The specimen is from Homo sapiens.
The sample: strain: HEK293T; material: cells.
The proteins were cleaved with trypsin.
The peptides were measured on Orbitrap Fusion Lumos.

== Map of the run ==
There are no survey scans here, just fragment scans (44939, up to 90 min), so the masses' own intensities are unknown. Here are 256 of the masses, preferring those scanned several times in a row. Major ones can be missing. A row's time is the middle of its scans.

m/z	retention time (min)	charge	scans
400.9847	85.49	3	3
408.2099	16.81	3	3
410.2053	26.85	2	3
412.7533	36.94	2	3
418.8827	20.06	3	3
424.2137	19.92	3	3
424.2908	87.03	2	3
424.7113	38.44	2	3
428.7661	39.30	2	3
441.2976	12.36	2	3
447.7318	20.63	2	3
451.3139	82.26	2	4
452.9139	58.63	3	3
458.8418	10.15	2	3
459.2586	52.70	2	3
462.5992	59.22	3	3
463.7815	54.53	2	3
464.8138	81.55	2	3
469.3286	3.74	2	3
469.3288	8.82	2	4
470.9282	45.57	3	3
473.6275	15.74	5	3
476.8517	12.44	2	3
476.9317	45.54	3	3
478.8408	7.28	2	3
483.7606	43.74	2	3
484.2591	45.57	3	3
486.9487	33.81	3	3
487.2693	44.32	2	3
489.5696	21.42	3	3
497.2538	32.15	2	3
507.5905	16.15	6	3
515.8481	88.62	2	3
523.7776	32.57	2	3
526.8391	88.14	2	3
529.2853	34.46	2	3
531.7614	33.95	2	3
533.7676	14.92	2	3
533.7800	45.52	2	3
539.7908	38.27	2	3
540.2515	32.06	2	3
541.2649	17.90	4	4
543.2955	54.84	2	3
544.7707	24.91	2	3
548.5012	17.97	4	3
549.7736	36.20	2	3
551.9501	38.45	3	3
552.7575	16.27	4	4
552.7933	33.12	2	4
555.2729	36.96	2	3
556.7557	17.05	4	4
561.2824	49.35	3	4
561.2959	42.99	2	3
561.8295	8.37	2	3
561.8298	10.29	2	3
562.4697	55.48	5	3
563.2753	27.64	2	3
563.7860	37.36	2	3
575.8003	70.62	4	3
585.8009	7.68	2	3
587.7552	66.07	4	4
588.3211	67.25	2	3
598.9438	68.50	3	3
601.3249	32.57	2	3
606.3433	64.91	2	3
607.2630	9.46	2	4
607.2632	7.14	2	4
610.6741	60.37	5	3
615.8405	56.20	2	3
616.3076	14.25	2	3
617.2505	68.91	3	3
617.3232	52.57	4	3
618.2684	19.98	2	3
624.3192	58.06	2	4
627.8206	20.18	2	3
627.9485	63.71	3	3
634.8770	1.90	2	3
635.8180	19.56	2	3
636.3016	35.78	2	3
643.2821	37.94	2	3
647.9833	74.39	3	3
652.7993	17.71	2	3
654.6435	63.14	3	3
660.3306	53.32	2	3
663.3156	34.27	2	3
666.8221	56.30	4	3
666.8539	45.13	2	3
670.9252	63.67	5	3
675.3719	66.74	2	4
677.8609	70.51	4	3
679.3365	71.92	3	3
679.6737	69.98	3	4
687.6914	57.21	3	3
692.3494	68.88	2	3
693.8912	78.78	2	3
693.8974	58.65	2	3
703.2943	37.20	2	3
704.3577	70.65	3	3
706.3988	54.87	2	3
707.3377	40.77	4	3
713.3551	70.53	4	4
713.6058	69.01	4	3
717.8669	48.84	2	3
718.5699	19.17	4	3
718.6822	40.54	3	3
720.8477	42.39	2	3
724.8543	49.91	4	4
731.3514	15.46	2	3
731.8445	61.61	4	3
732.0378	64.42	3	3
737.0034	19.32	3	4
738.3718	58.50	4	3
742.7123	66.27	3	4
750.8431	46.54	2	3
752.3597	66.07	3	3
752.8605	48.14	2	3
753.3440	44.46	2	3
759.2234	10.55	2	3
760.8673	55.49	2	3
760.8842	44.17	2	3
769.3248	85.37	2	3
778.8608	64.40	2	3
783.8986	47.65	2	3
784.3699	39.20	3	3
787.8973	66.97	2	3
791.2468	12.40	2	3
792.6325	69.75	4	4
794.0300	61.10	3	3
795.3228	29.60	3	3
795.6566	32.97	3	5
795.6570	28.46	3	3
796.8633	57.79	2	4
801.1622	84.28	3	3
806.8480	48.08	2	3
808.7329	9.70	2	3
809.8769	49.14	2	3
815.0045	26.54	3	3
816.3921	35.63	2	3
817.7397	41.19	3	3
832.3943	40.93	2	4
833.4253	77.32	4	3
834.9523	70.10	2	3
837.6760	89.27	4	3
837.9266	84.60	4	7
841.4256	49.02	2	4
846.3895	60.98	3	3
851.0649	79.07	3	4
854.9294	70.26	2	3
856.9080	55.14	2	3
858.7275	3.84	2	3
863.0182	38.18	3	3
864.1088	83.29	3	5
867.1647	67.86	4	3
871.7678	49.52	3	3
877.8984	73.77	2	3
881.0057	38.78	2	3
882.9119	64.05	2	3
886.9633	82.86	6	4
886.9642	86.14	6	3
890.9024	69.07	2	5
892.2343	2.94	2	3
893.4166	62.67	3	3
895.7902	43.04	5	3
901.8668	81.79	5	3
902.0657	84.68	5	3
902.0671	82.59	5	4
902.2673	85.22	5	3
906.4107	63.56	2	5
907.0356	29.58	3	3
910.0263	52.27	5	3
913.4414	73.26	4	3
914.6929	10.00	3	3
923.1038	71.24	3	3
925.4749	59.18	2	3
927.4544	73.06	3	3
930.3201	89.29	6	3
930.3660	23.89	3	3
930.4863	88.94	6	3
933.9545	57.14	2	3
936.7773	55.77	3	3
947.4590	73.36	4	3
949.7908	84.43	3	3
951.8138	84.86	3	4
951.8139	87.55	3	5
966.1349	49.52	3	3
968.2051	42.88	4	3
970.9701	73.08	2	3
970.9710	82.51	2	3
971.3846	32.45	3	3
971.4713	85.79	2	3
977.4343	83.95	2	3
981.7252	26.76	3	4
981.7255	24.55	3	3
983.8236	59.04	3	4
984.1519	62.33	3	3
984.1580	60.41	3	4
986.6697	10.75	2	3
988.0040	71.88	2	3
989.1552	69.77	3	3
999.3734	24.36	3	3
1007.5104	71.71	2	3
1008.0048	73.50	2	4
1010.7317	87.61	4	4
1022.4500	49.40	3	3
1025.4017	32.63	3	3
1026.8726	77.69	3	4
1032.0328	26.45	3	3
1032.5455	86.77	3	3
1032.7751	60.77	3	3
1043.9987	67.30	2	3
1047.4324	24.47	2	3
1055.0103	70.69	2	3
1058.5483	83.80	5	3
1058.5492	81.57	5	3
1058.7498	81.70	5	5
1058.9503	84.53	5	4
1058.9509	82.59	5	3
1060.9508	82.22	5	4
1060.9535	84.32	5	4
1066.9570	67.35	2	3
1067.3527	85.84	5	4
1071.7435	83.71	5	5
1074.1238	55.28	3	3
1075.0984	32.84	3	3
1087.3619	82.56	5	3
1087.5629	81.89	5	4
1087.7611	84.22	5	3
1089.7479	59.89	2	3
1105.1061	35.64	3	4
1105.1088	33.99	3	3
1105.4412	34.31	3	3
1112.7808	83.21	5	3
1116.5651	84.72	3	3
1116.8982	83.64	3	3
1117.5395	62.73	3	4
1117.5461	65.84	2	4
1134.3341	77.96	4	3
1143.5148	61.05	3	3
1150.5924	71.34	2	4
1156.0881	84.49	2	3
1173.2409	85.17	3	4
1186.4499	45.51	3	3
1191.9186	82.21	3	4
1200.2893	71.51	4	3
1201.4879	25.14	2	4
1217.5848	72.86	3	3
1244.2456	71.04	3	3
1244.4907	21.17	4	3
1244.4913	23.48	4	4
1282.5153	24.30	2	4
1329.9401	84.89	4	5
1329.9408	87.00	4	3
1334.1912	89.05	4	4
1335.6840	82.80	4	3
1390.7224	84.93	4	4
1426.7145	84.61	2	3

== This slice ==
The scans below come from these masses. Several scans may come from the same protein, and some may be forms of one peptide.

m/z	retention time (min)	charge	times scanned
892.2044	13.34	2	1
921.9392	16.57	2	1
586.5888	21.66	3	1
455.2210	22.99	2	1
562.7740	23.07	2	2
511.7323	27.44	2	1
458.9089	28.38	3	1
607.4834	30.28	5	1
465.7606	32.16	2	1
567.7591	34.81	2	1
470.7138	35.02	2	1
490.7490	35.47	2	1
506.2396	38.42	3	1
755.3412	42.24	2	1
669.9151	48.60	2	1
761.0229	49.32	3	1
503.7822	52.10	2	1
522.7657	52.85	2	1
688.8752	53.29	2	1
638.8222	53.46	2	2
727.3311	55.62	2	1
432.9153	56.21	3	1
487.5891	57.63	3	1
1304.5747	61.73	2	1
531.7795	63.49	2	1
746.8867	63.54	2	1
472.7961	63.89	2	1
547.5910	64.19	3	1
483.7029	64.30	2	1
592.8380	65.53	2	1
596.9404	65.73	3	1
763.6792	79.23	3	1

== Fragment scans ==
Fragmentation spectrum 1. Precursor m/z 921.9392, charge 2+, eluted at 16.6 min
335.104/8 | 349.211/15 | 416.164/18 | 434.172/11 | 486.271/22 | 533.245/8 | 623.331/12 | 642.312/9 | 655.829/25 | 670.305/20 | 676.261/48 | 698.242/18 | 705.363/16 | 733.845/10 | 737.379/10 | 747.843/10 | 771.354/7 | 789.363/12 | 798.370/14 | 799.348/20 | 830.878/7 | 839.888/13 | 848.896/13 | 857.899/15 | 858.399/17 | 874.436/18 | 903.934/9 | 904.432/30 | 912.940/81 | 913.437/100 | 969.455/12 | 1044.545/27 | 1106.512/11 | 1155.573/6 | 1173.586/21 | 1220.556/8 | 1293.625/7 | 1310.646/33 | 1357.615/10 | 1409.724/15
Best hit: SC[Carbamidomethyl]SVVHEGLHNHHTTK (0.99)
Annotation: 335.104 is b3, 349.211 is y3, 416.164 is b4-H2O, 434.172 is b4, 486.271 is y4, 533.245 is b5, 623.331 is y5, 642.312 is a6, 655.829 is y11^2+, 670.305 is b6, 705.363 is y12^2+, 737.379 is y6, 747.843 is b13^2+, 771.354 is a7, 789.363 is b14-H2O^2+, 798.370 is b14^2+, 799.348 is b7, 839.888 is b15-H2O^2+, 848.896 is b15^2+, 874.436 is y7, 912.940 is precursor-H2O^2+, 913.437 is precursor-NH3^2+, 969.455 is b9, 1044.545 is y9, 1106.512 is b10, 1155.573 is y10-H2O, 1173.586 is y10, 1220.556 is b11, 1293.625 is y11-NH3, 1310.646 is y11, 1357.615 is b12, 1409.724 is y12

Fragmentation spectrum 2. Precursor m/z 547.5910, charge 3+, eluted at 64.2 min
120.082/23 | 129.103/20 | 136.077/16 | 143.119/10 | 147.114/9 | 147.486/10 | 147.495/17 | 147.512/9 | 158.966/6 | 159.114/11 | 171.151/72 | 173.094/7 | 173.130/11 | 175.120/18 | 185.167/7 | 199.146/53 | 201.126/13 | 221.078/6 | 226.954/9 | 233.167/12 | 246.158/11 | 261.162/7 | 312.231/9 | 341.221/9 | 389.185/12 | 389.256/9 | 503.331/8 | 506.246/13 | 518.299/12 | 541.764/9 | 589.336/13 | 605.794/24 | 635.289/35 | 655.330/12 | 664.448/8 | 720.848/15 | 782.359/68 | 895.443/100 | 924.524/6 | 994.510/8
Best hit: EAMVQAEEAAAEITR + a sodium ion in place of a proton (+21.982 Da) (site open) (0.90)
Source protein: Nucleolar protein 56 (NOP56, O00567)
Annotation: 173.094 is a2, 175.120 is y1, 389.256 is y3, 506.246 is y9^2+, 518.299 is y4, 541.764 is y10^2+, 589.336 is y5, 605.794 is y11^2+, 655.330 is y12^2+, 720.848 is y13^2+

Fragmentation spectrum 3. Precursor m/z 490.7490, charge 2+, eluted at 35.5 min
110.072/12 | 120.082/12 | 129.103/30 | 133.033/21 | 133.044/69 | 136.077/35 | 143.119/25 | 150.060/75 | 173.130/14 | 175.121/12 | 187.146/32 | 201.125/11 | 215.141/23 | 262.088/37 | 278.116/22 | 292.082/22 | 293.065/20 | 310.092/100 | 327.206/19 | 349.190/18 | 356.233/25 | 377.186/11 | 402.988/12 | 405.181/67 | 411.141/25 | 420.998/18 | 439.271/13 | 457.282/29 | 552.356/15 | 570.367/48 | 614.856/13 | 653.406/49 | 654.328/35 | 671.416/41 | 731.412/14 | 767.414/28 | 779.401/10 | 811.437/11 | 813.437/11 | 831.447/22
Best hit: KQVTLTC[Carbamidomethyl]M (0.99)
Annotation: 133.044 is immonium C(cam), 150.060 is y1, 173.130 is int(VT-CO), 187.146 is int(TL-CO), 201.125 is int(VT), 215.141 is int(TL), 262.088 is int(TC[Carbamidomethyl]), 292.082 is y2-H2O, 310.092 is y2, 327.206 is b6-H2O^2+, 356.233 is b3, 411.141 is y3, 439.271 is b4-H2O, 457.282 is b4, 552.356 is b5-H2O, 570.367 is b5, 653.406 is b6-H2O, 671.416 is b6, 813.437 is b7-H2O, 831.447 is b7

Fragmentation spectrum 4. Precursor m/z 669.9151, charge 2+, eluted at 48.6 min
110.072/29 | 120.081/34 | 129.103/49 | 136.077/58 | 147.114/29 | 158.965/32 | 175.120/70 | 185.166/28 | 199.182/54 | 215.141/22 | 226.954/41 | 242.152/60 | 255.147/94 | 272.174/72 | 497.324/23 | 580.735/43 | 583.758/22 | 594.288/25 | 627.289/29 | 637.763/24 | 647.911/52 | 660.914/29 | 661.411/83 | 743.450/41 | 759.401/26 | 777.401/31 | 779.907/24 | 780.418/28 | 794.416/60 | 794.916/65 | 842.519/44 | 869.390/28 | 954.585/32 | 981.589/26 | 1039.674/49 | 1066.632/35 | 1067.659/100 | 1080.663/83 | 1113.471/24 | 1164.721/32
Best hit: no peptide assigned

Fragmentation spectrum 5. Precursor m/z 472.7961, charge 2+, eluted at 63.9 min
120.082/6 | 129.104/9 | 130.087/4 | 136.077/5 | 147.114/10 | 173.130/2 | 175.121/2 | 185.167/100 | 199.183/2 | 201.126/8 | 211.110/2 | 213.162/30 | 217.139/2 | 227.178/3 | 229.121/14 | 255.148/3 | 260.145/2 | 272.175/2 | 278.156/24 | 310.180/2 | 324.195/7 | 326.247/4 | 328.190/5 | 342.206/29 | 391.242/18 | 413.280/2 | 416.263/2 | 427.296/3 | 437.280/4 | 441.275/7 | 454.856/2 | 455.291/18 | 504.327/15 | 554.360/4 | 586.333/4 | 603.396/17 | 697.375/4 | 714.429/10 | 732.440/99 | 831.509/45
Best hit: IVEVLLMK (0.99)
Source protein: RNA-binding motif protein, X chromosome (RBMX, P38159) (or a close relative)
Annotation: 129.104 is y1-H2O, 130.087 is y1-NH3, 147.114 is y1, 185.167 is a2, 199.183 is int(LL-CO), 201.126 is int(VE-CO), 211.110 is int(VE-H2O), 213.162 is b2, 227.178 is int(LL), 229.121 is int(VE), 260.145 is y2-H2O, 278.156 is y2, 310.180 is int(VEV-H2O), 324.195 is b3-H2O, 326.247 is int(VLL), 328.190 is int(VEV), 342.206 is b3, 391.242 is y3, 413.280 is a4, 416.263 is y7^2+, 441.275 is b4, 455.291 is int(EVLL), 504.327 is y4, 554.360 is b5, 603.396 is y5, 714.429 is y6-H2O, 732.440 is y6, 831.509 is y7

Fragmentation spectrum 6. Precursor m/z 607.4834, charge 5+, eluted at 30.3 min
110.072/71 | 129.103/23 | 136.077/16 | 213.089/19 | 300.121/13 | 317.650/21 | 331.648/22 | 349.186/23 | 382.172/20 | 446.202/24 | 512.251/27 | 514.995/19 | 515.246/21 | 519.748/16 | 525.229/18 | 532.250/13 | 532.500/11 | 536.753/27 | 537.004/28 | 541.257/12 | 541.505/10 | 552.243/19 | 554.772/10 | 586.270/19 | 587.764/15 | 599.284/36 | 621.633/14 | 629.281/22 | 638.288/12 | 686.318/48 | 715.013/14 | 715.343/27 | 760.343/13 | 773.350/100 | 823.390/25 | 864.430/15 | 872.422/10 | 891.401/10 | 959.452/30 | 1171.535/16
Best hit: HGAVC[Carbamidomethyl]HTGAPDATLHTVHPDSVSSSYSSR (0.99)
Source protein: Protein transport protein Sec16A (SEC16A, O15027)
Annotation: 110.072 is immonium H, 136.077 is immonium Y, 213.089 is int(PD), 300.121 is int(PDS), 331.648 is b6^2+, 349.186 is y3, 382.172 is b7^2+, 446.202 is b9^2+, 512.251 is y4, 525.229 is b5, 552.243 is b11^2+, 586.270 is y11^2+, 587.764 is b12^2+, 599.284 is y5, 621.633 is b18^3+, 629.281 is b13-H2O^2+, 638.288 is b13^2+, 686.318 is y6, 715.013 is y20^3+, 715.343 is y20^3+ iso1, 773.350 is y7, 823.390 is y15^2+, 872.422 is y8, 891.401 is b9, 959.452 is y9, 1171.535 is y11

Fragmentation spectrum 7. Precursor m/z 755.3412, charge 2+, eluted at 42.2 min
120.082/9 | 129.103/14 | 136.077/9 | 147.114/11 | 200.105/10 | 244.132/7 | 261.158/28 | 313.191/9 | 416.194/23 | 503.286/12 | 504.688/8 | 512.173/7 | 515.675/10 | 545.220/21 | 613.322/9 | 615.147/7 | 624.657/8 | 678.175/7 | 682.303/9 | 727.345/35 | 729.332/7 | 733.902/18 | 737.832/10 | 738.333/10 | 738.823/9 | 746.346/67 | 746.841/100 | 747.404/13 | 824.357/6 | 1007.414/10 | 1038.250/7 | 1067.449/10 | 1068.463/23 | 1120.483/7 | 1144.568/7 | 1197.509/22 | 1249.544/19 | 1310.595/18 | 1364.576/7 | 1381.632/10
Best hit: unidentified

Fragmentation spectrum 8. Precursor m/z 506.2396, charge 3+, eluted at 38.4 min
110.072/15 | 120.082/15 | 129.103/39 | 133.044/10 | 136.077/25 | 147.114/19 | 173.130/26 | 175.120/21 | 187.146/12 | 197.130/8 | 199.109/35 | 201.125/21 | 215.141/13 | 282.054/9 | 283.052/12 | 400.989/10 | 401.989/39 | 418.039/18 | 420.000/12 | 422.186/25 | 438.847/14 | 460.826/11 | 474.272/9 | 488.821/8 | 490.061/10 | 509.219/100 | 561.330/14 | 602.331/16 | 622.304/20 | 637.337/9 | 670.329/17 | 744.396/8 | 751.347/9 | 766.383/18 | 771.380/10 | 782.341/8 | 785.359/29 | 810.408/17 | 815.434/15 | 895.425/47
Best hit: LTDHGLEEISSC[Carbamidomethyl]R (0.99)
Source protein: STAM-binding protein (STAMBP, O95630)
Annotation: 110.072 is immonium H, 133.044 is immonium C(cam), 175.120 is y1, 187.146 is a2, 197.130 is b2-H2O, 215.141 is b2, 422.186 is y3, 509.219 is y4, 622.304 is y5, 637.337 is b6, 751.347 is y6, 766.383 is b7, 895.425 is b8

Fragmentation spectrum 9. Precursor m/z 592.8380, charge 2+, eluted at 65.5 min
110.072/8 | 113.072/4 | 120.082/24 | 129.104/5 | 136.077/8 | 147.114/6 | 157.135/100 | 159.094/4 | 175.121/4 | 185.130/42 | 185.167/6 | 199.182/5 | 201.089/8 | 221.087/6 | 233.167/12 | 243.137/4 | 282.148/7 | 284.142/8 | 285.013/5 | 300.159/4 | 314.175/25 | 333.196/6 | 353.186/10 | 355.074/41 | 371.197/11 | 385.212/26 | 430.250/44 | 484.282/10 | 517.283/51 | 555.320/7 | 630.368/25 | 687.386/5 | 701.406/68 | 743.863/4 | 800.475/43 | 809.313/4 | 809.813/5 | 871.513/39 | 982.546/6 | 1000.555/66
Best hit: AIEAVAISPWK (0.99)
Source protein: Aminopeptidase B (RNPEP, Q9H4A4)
Annotation: 129.104 is y1-H2O, 147.114 is y1, 157.135 is a2, 159.094 is immonium W, 185.130 is b2, 201.089 is int(EA), 243.137 is int(IE), 282.148 is int(EAV-H2O), 284.142 is int(PW), 300.159 is int(EAV), 314.175 is b3, 333.196 is y2, 371.197 is int(EAVA), 385.212 is b4, 430.250 is y3, 484.282 is b5, 517.283 is y4, 555.320 is b6, 630.368 is y5, 701.406 is y6, 800.475 is y7, 871.513 is y8, 982.546 is y9-H2O, 1000.555 is y9

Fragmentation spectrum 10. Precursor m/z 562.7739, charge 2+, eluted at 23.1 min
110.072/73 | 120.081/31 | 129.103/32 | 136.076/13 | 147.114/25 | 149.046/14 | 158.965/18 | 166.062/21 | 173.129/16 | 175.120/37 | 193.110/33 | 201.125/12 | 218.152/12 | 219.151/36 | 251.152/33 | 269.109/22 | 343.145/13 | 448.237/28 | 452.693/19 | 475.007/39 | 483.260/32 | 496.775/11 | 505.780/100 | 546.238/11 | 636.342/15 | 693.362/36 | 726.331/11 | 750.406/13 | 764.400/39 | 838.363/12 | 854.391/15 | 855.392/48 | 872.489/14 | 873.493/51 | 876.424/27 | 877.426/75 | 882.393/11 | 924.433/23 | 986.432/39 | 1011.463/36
Best hit: ISC[Carbamidomethyl]AGPQTYK (0.99)
Source protein: Zinc finger RNA-binding protein (ZFR, Q96KR1)
Annotation: 129.103 is y1-H2O, 136.076 is immonium Y, 147.114 is y1, 173.129 is a2, 201.125 is b2, 343.145 is b3-H2O, 636.342 is y5, 693.362 is y6, 764.400 is y7, 924.433 is y8, 1011.463 is y9

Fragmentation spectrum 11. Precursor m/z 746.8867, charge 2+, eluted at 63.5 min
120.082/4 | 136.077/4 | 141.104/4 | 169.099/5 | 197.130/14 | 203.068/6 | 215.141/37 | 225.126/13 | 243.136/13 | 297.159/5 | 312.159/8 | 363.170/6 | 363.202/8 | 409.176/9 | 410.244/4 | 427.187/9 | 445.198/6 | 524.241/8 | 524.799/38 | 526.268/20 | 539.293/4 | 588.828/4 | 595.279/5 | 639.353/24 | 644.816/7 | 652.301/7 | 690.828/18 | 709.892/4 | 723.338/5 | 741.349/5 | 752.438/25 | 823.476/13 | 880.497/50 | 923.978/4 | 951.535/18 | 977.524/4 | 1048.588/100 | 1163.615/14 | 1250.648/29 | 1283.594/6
Best hit: ELSDPAGAIIYTSR (0.99)
Source protein: Phosphoribosylformylglycinamidine synthase (PFAS, O15067)
Annotation: 136.077 is immonium Y, 141.104 is int(PA-CO), 169.099 is int(PA), 203.068 is int(SD), 215.141 is a2, 225.126 is b2-H2O, 243.136 is b2, 297.159 is int(PAGA), 312.159 is b3-H2O, 363.202 is y3, 410.244 is int(PAGAI), 427.187 is b4-H2O, 445.198 is b4, 524.241 is b5-H2O, 524.799 is y10^2+, 526.268 is y4, 595.279 is b6-H2O, 639.353 is y5, 652.301 is b7-H2O, 723.338 is b8-H2O, 741.349 is b8, 752.438 is y6, 823.476 is y7, 880.497 is y8, 951.535 is y9, 1048.588 is y10, 1163.615 is y11, 1250.648 is y12

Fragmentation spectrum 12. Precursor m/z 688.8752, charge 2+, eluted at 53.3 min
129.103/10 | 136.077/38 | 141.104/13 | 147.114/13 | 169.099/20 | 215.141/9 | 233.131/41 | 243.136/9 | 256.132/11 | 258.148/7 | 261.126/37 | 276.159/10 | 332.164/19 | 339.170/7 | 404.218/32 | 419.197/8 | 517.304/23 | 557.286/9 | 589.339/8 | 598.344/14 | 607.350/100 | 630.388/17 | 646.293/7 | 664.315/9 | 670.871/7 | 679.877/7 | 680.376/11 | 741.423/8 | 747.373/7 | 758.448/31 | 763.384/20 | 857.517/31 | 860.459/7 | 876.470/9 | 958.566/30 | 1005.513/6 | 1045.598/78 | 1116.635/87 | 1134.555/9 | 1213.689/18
Best hit: YPASTVQILGAEK (0.99)
Source protein: Nucleolar protein 56 (NOP56, O00567)
Annotation: 129.103 is y1-H2O, 136.077 is immonium Y, 141.104 is int(PA-CO), 147.114 is y1, 169.099 is int(PA), 233.131 is a2, 256.132 is int(PAS), 258.148 is y2-H2O, 261.126 is b2, 276.159 is y2, 332.164 is b3, 404.218 is y4, 419.197 is b4, 517.304 is y5, 598.344 is y12-H2O^2+, 607.350 is y12^2+, 630.388 is y6, 679.877 is precursor-H2O^2+, 680.376 is precursor-H2O^2+ iso1, 741.423 is y7-NH3, 747.373 is b7, 758.448 is y7, 857.517 is y8, 860.459 is b8, 958.566 is y9, 1045.598 is y10, 1116.635 is y11, 1213.689 is y12

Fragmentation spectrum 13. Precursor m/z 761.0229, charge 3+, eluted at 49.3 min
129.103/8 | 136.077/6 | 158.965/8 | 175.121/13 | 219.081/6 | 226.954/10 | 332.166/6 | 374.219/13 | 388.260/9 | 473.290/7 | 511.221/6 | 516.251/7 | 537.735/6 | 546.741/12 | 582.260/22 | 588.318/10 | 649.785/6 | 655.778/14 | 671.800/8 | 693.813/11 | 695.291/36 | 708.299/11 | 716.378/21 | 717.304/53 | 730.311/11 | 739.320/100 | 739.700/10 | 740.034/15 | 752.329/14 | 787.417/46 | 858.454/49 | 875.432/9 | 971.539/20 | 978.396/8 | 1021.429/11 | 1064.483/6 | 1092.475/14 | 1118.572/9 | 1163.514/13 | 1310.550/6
Best hit: ADRDESSPYAAM[Oxidation]LAAQDVAQR (0.99)
Source protein: Small ribosomal subunit protein uS11 (RPS14, P62263)
Annotation: 136.077 is immonium Y, 175.121 is y1, 219.081 is int(AM[Oxidation]), 332.166 is int(PYA), 374.219 is y3, 473.290 is y4, 511.221 is b9^2+, 537.735 is b10-H2O^2+, 546.741 is b10^2+, 582.260 is b11^2+, 588.318 is y5, 655.778 is b12^2+, 716.378 is y6, 739.320 is b14-NH3^2+, 739.700 is precursor-CH4SO^3+, 740.034 is precursor-CH4SO^3+ iso1, 787.417 is y7, 858.454 is y8, 971.539 is y9, 1021.429 is b9, 1064.483 is a10, 1092.475 is b10, 1118.572 is y10, 1163.514 is b11, 1310.550 is b12

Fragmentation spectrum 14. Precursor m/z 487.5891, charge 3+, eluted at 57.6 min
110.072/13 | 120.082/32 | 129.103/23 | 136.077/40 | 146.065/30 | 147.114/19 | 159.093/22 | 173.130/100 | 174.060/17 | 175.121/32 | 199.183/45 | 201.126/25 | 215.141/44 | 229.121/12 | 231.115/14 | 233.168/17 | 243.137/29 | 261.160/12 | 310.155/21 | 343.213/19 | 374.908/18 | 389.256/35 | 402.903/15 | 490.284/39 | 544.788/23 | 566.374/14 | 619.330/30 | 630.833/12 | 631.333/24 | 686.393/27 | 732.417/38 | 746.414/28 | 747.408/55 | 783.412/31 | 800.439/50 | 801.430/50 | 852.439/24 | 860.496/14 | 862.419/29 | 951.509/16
Best hit: SLTAHVIENYWK (0.90)
Source protein: Serine/threonine-protein phosphatase 4 regulatory subunit 3A (PPP4R3A, Q6IN85)
Annotation: 110.072 is immonium H, 129.103 is y1-H2O, 136.077 is immonium Y, 147.114 is y1, 159.093 is immonium W, 173.130 is a2, 201.126 is b2, 310.155 is int(TAH), 544.788 is y8^2+, 630.833 is y10^2+, 852.439 is y6, 951.509 is y7

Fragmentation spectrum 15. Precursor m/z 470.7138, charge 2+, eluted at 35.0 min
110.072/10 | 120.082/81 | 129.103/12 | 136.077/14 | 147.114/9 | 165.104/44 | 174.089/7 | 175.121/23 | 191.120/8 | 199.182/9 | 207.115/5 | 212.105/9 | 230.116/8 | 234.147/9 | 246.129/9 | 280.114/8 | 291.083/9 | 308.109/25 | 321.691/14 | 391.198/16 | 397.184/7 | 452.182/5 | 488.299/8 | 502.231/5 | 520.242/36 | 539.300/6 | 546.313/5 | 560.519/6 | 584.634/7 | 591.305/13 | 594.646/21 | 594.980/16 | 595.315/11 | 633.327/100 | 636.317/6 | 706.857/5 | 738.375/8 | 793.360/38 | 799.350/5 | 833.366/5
Best hit: FC[Carbamidomethyl]LESER (0.99)
Source protein: Polyadenylate-binding protein-interacting protein 1 (PAIP1, Q9H074)
Annotation: 120.082 is immonium F, 175.121 is y1, 280.114 is a2, 308.109 is b2, 391.198 is y3, 397.184 is y6^2+, 502.231 is y4-H2O, 520.242 is y4, 633.327 is y5, 793.360 is y6

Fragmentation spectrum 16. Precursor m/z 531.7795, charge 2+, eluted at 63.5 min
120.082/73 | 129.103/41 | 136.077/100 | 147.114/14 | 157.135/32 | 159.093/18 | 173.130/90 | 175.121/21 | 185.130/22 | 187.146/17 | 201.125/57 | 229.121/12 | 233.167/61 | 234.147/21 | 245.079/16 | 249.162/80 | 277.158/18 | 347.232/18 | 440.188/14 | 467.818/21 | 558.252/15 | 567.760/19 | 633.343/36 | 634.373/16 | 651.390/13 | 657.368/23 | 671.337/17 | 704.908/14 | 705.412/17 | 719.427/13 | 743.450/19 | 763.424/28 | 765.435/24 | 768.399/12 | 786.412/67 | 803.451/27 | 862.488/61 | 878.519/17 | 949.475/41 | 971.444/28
Best hit: LYEFYLSK (0.99)
Source protein: Zinc finger MYM-type protein 4 (ZMYM4, Q5VZL5)
Annotation: 120.082 is immonium F, 129.103 is y1-H2O, 136.077 is immonium Y, 147.114 is y1, 234.147 is y2, 249.162 is a2, 277.158 is b2, 347.232 is y3, 440.188 is int(YEF), 657.368 is y5, 768.399 is y6-H2O, 786.412 is y6, 949.475 is y7

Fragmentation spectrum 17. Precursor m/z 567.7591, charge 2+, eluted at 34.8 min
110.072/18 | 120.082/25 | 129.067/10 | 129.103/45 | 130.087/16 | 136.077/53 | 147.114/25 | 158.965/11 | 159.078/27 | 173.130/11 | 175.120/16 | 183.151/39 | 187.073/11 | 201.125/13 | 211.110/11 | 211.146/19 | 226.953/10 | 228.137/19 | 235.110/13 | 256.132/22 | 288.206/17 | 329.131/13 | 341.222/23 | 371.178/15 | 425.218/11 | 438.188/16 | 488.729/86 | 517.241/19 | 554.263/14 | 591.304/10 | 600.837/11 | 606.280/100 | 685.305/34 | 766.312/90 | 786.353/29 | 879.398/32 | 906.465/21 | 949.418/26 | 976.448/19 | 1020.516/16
Best hit: TGPLC[Carbamidomethyl]PAC[Carbamidomethyl]MK (0.99)
Source protein: DNA polymerase alpha catalytic subunit (POLA1, P09884)
Annotation: 129.103 is y1-H2O, 130.087 is y1-NH3, 147.114 is y1, 159.078 is b2, 183.151 is int(PL-CO), 211.146 is int(PL), 228.137 is a3, 256.132 is b3, 329.131 is int(C[Carbamidomethyl]PA), 371.178 is int(PLC[Carbamidomethyl]), 438.188 is y3, 488.729 is y8^2+, 517.241 is y9^2+, 606.280 is y5, 766.312 is y6, 879.398 is y7, 976.448 is y8

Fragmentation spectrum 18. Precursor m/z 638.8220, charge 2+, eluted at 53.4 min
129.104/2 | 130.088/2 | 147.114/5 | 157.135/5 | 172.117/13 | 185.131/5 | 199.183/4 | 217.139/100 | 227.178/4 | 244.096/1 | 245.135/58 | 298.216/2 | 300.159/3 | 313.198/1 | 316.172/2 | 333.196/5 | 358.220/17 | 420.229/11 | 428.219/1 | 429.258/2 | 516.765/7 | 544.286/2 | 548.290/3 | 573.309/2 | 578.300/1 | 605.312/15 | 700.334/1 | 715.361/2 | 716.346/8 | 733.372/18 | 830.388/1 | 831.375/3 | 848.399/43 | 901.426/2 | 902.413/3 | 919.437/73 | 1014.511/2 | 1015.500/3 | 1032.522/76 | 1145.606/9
Best hit: MLLADQGQSWK (0.99)
Source protein: Glutathione S-transferase P (GSTP1, P09211)
Annotation: 129.104 is y1-H2O, 130.088 is y1-NH3, 147.114 is y1, 157.135 is int(LA-CO), 185.131 is int(LA), 199.183 is int(LL-CO), 217.139 is a2, 227.178 is int(LL), 244.096 is int(DQ), 245.135 is b2, 298.216 is int(LLA), 300.159 is int(LAD), 316.172 is y2-NH3, 333.196 is y2, 358.220 is b3, 420.229 is y3, 428.219 is int(LADQ), 429.258 is b4, 516.765 is y9^2+, 544.286 is b5, 548.290 is y4, 573.309 is y10^2+, 605.312 is y5, 715.361 is y6-H2O, 716.346 is y6-NH3, 733.372 is y6, 830.388 is y7-H2O, 831.375 is y7-NH3, 848.399 is y7, 901.426 is y8-H2O, 902.413 is y8-NH3, 919.437 is y8, 1014.511 is y9-H2O, 1015.500 is y9-NH3, 1032.522 is y9, 1145.606 is y10

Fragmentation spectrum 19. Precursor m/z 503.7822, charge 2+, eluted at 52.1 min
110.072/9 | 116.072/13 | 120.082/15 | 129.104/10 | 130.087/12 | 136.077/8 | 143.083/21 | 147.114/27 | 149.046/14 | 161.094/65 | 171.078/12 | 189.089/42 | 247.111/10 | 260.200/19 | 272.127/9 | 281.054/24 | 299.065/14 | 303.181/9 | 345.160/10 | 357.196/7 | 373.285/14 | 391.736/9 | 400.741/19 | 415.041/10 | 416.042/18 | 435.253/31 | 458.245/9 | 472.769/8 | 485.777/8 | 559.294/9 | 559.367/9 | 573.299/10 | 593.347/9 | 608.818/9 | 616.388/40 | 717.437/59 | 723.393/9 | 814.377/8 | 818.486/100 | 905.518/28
Best hit: TSKPDAFIK (0.90)
Source protein: Androglobin (ADGB, Q8N7X0)
Annotation: 120.082 is immonium F, 129.104 is y1-H2O, 130.087 is y1-NH3, 147.114 is y1, 161.094 is a2, 171.078 is b2-H2O, 189.089 is b2, 260.200 is y2, 400.741 is y7-H2O^2+, 818.486 is y7, 905.518 is y8

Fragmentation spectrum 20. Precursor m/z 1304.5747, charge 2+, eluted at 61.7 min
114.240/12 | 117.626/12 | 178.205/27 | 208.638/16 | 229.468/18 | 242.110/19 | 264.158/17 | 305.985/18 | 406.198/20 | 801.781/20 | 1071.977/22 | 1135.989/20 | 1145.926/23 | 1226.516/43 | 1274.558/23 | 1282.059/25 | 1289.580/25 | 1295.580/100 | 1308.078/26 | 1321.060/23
Best hit: no confident match

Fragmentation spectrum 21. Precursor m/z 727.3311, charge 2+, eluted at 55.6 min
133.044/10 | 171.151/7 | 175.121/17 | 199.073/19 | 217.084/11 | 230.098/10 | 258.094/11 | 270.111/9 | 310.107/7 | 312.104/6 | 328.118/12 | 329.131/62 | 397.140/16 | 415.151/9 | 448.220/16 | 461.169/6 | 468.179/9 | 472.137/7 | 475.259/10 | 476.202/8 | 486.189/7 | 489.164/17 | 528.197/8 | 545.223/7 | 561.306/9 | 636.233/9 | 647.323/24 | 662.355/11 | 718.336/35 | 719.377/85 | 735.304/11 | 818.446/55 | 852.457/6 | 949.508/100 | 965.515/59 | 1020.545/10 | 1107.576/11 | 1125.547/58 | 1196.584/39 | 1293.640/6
Best hit: C[Carbamidomethyl]PAC[Carbamidomethyl]FVGTITGDR (0.99)
Source protein: Phosphoribosylformylglycinamidine synthase (PFAS, O15067)
Annotation: 133.044 is a1, 175.121 is y1, 230.098 is a2, 258.094 is b2, 329.131 is b3, 448.220 is y4, 461.169 is a4, 476.202 is int(PAC[Carbamidomethyl]F), 489.164 is b4, 561.306 is y5, 636.233 is b5, 647.323 is y12^2+, 662.355 is y6, 718.336 is precursor-H2O^2+, 719.377 is y7, 735.304 is b6, 818.446 is y8, 965.515 is y9, 1125.547 is y10, 1196.584 is y11, 1293.640 is y12
Another precursor seems to contribute: ESESAPGDFSLSVK (2+, m/z 726.85): 217.084 is b2, 852.457 is y8, 949.508 is y9, 1020.545 is y10, 1107.576 is y11

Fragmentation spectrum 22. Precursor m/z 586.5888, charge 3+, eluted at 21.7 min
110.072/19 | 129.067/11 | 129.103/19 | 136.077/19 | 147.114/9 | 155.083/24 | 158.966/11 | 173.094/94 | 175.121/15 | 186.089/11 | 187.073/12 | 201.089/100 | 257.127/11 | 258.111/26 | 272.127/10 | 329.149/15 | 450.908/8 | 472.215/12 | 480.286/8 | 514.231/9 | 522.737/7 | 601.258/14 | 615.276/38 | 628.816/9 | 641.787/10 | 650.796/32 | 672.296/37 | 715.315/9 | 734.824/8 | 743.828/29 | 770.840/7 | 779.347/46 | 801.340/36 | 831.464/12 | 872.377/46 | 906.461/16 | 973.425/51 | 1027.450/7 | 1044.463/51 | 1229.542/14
Best hit: AEAGEAGQATAEAEC[Carbamidomethyl]HR (0.99)
Source protein: Probable bifunctional dTTP/UTP pyrophosphatase/methyltransferase protein (ASMTL, O95671)
Annotation: 110.072 is immonium H, 129.067 is int(AG), 173.094 is a2, 175.121 is y1, 186.089 is int(GQ), 187.073 is int(GE), 201.089 is b2, 257.127 is int(AGQ), 258.111 is int(EAG), 272.127 is b3, 329.149 is b4, 472.215 is y3, 522.737 is y9^2+, 601.258 is y4, 615.276 is y11^2+, 641.787 is y12-H2O^2+, 650.796 is y12^2+, 672.296 is y5, 715.315 is y13^2+, 734.824 is y14-H2O^2+, 743.828 is y14^2+, 770.840 is y15-NH3^2+, 779.347 is y15^2+, 801.340 is y6, 872.377 is y7, 973.425 is y8, 1044.463 is y9, 1229.542 is y11

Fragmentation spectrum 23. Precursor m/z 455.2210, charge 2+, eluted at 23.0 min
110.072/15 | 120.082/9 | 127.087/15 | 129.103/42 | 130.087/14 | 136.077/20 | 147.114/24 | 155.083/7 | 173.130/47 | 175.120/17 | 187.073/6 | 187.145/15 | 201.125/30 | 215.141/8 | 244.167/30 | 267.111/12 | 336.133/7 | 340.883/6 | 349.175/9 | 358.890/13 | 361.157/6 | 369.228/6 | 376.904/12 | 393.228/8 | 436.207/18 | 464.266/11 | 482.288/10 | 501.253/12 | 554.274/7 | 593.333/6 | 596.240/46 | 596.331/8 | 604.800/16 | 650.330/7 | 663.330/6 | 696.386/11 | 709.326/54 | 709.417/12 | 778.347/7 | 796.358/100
Best hit: ISIC[Carbamidomethyl]SSDK (0.99)
Source protein: Histone deacetylase 1 (HDAC1, Q13547)
Annotation: 129.103 is y1-H2O, 130.087 is y1-NH3, 147.114 is y1, 173.130 is a2, 201.125 is b2, 349.175 is y3, 361.157 is int(SIC[Carbamidomethyl]), 436.207 is y4, 596.240 is y5, 709.326 is y6, 778.347 is y7-H2O, 796.358 is y7

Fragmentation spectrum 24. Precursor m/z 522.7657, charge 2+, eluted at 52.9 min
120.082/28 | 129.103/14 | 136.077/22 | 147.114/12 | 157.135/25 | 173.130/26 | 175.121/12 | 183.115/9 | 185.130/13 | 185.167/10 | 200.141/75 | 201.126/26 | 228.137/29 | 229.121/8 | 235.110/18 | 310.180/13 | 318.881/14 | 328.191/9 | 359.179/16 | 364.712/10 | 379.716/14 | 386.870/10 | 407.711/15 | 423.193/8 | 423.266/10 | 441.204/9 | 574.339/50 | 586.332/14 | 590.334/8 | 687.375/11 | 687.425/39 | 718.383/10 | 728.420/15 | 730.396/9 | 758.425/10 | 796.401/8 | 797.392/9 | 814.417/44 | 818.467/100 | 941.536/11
Best hit: EDITYLYK (0.90)
Source protein: Protein-glutamine gamma-glutamyltransferase K (TGM1, P22735)
Annotation: 129.103 is y1-H2O, 136.077 is immonium Y, 147.114 is y1, 310.180 is y2, 423.266 is y3, 441.204 is b4-H2O, 586.332 is y4, 687.375 is y5

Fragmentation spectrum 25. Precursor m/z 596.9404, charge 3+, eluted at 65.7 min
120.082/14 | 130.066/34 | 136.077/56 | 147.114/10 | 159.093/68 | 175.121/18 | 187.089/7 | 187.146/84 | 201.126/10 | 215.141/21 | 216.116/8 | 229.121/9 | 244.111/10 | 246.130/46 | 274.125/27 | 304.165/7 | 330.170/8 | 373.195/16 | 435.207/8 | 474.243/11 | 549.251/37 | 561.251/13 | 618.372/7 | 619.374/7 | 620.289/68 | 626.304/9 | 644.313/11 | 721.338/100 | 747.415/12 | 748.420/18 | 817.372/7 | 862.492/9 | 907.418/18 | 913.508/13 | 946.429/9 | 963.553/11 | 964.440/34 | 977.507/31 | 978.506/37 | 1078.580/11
Best hit: C[Carbamidomethyl]IVTSTYGWTANMER (0.99)
Source protein: Heat shock protein HSP 90-beta (HSP90AB1, P08238) (or a close relative)
Annotation: 136.077 is immonium Y, 159.093 is immonium W, 175.121 is y1, 201.126 is int(VT), 216.116 is int(GW-CO), 244.111 is int(GW), 246.130 is a2, 274.125 is b2, 304.165 is y2, 373.195 is b3, 435.207 is y3, 474.243 is b4, 549.251 is y4, 620.289 is y5, 644.313 is b6-H2O, 721.338 is y6, 907.418 is y7, 946.429 is y8-H2O, 964.440 is y8

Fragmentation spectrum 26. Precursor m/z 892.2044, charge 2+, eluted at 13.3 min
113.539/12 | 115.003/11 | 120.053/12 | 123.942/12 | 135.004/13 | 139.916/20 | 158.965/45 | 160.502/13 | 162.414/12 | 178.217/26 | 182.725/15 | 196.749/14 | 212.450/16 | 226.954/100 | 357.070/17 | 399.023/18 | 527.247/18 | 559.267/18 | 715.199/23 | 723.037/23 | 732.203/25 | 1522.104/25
Best hit: not identified

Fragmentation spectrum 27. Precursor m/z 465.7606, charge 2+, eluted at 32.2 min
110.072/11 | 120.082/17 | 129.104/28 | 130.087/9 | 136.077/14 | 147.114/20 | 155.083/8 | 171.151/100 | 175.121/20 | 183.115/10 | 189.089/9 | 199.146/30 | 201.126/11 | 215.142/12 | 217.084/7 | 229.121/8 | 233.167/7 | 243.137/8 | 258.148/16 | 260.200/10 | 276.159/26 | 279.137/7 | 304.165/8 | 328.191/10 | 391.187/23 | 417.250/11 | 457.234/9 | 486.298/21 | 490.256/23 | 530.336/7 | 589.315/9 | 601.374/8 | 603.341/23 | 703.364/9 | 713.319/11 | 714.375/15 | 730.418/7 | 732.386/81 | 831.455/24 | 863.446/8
Best hit: VVEIVDEK (0.99)
Source protein: La-related protein 1 (LARP1, Q6PKG0)
Annotation: 129.104 is y1-H2O, 130.087 is y1-NH3, 147.114 is y1, 171.151 is a2, 199.146 is b2, 201.126 is int(VE-CO), 215.142 is int(EI-CO), 229.121 is int(VE), 243.137 is int(EI), 258.148 is y2-H2O, 276.159 is y2, 328.191 is b3, 391.187 is y3, 457.234 is int(EIVD), 490.256 is y4, 603.341 is y5, 714.375 is y6-H2O, 732.386 is y6, 831.455 is y7

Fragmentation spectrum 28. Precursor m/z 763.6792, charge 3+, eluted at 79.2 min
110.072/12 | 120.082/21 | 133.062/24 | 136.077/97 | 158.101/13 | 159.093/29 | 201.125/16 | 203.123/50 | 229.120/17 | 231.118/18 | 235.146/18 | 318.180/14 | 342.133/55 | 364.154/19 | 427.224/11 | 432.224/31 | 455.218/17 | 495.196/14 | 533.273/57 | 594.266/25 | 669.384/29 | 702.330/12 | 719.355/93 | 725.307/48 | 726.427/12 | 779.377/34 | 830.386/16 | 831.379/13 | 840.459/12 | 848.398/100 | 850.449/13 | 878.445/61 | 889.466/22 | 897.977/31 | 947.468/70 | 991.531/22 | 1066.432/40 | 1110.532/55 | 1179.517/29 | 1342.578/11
Best hit: MVTDFMPEDIYVEWTNNGK (0.99)
Annotation: 120.082 is immonium F, 136.077 is immonium Y, 159.093 is immonium W, 201.125 is int(VT), 203.123 is a2, 229.120 is int(DI), 231.118 is b2, 318.180 is y3, 342.133 is int(PED), 364.154 is int(TDF), 432.224 is y4, 455.218 is int(PEDI), 495.196 is int(TDFM), 533.273 is y5, 594.266 is b5, 702.330 is y6-NH3, 719.355 is y6, 725.307 is b6, 830.386 is y7-H2O, 831.379 is y7-NH3, 848.398 is y7, 947.468 is y8, 1066.432 is b9, 1110.532 is y9, 1179.517 is b10, 1342.578 is b11

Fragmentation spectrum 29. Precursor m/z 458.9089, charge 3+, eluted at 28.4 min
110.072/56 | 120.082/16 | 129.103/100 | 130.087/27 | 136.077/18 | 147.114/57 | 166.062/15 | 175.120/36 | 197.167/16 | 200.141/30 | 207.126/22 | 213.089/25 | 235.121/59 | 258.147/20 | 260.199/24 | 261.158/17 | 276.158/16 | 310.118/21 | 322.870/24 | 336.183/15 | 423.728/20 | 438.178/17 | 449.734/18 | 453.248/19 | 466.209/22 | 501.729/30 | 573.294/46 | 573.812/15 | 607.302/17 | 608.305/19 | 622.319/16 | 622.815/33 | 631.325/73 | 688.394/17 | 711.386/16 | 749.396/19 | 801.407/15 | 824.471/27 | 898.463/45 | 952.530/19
Best hit: LN[Deamidated]GHQLENHALK (0.99)
Source protein: Insulin-like growth factor 2 mRNA-binding protein 1 (IGF2BP1, Q9NZI8)
Annotation: 110.072 is immonium H, 129.103 is y1-H2O, 130.087 is y1-NH3, 147.114 is y1, 258.147 is a3, 260.199 is y2, 310.118 is int(N[Deamidated]GH), 438.178 is int(N[Deamidated]GHQ), 573.812 is y10^2+, 622.319 is y11-H2O^2+, 622.815 is y11-NH3^2+, 631.325 is y11^2+, 711.386 is y6, 824.471 is y7, 952.530 is y8

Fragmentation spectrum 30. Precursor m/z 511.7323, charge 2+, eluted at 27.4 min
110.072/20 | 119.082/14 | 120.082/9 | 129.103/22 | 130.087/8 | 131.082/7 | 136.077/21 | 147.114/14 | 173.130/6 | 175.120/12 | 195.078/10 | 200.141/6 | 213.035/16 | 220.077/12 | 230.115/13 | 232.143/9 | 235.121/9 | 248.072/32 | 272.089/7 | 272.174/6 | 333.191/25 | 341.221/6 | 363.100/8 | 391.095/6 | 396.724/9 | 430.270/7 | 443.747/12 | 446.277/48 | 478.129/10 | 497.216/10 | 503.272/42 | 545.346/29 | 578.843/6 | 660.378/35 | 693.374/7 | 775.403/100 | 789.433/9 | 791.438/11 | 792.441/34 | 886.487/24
Best hit: SC[Carbamidomethyl]DDVITGR (0.99)
Source protein: TLC domain-containing protein 3A (TLCD3A, Q8TBR7)
Annotation: 175.120 is y1, 220.077 is a2, 232.143 is y2, 248.072 is b2, 333.191 is y3, 363.100 is b3, 391.095 is int(C[Carbamidomethyl]DD), 446.277 is y4, 478.129 is b4, 545.346 is y5, 660.378 is y6, 775.403 is y7

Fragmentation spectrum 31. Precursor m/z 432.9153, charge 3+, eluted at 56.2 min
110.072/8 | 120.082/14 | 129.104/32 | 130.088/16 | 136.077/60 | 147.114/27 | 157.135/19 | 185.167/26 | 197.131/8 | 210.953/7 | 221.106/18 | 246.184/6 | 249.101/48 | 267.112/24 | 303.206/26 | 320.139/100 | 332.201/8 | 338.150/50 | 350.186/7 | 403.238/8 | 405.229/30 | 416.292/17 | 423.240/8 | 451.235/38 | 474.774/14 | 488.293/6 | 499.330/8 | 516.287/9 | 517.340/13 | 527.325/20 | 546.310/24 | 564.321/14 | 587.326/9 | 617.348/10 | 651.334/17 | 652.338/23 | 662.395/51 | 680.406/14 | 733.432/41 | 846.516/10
Best hit: FSLLQTLATFR (0.50)
Source protein: Phosphate-regulating neutral endopeptidase PHEX (PHEX, P78562), if the peptide is right
Annotation: 120.082 is immonium F, 405.229 is y3-H2O, 423.240 is y3

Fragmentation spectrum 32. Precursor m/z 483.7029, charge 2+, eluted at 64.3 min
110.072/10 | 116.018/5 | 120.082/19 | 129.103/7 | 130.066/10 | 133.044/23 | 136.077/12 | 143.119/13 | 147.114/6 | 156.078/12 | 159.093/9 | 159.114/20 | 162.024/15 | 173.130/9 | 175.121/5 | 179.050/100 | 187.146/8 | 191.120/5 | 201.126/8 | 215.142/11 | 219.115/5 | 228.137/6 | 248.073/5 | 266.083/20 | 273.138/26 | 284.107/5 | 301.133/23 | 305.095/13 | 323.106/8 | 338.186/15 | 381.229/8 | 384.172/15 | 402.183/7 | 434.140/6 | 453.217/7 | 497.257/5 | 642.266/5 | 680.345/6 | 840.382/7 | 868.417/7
Best hit: NWTLEGSC[Carbamidomethyl] (0.99)
Source protein: Phosphoribosylformylglycinamidine synthase (PFAS, O15067)
Annotation: 133.044 is immonium C(cam), 159.093 is immonium W, 179.050 is y1, 187.146 is int(TL-CO), 215.142 is int(TL), 248.073 is y2-H2O, 266.083 is y2, 273.138 is a2, 284.107 is b2-NH3, 301.133 is b2, 305.095 is y3-H2O, 323.106 is y3, 384.172 is b3-H2O, 402.183 is b3, 434.140 is y4-H2O, 497.257 is b4-H2O

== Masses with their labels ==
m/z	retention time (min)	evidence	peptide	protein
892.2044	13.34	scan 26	unlabelled	-
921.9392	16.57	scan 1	SC[Carbamidomethyl]SVVHEGLHNHHTTK	-
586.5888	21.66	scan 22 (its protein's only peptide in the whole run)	AEAGEAGQATAEAEC[Carbamidomethyl]HR	ASMTL (rests on one peptide)
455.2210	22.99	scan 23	ISIC[Carbamidomethyl]SSDK	HDAC1
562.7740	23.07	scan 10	ISC[Carbamidomethyl]AGPQTYK	ZFR
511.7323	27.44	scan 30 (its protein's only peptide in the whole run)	SC[Carbamidomethyl]DDVITGR	TLCD3A (rests on one peptide)
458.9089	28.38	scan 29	LN[Deamidated]GHQLENHALK	IGF2BP1
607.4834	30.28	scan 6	HGAVC[Carbamidomethyl]HTGAPDATLHTVHPDSVSSSYSSR	SEC16A
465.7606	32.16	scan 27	VVEIVDEK	LARP1
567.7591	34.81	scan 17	TGPLC[Carbamidomethyl]PAC[Carbamidomethyl]MK	POLA1
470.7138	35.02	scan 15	FC[Carbamidomethyl]LESER	PAIP1
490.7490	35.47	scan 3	KQVTLTC[Carbamidomethyl]M	-
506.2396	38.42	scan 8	LTDHGLEEISSC[Carbamidomethyl]R	STAMBP
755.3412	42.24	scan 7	unlabelled	-
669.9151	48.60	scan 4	unlabelled	-
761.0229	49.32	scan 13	ADRDESSPYAAM[Oxidation]LAAQDVAQR	RPS14
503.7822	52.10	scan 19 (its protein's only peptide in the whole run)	TSKPDAFIK	ADGB (rests on one peptide)
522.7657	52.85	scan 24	EDITYLYK	TGM1
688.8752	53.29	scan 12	YPASTVQILGAEK	NOP56
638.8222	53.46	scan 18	MLLADQGQSWK	GSTP1
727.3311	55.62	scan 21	C[Carbamidomethyl]PAC[Carbamidomethyl]FVGTITGDR	PFAS
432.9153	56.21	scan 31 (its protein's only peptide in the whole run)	FSLLQTLATFR (uncertain)	PHEX, if the peptide is right (rests on one peptide)
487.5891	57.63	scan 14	SLTAHVIENYWK	PPP4R3A
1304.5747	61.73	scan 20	unlabelled	-
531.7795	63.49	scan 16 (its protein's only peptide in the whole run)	LYEFYLSK	ZMYM4 (rests on one peptide)
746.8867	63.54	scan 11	ELSDPAGAIIYTSR	PFAS
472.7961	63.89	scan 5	IVEVLLMK	RBMX (or a close relative)
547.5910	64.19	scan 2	EAMVQAEEAAAEITR with a sodium ion in place of a proton (+21.982 Da); the site is not settled	NOP56
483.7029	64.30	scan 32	NWTLEGSC[Carbamidomethyl]	PFAS
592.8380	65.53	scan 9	AIEAVAISPWK	RNPEP
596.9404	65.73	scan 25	C[Carbamidomethyl]IVTSTYGWTANMER	HSP90AB1 (or a close relative)
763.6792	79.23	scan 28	MVTDFMPEDIYVEWTNNGK	-

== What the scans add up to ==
- Scans 2 and 12: 2 peptides of Nucleolar protein 56 (NOP56, O00567). These scans cover residues 321-333 and 423-437 of its 594 residues.
- Scans 11, 21 and 32: 3 peptides of Phosphoribosylformylglycinamidine synthase (PFAS, O15067). These scans cover residues 528-541, 584-596 and 1331-1338 of its 1338 residues.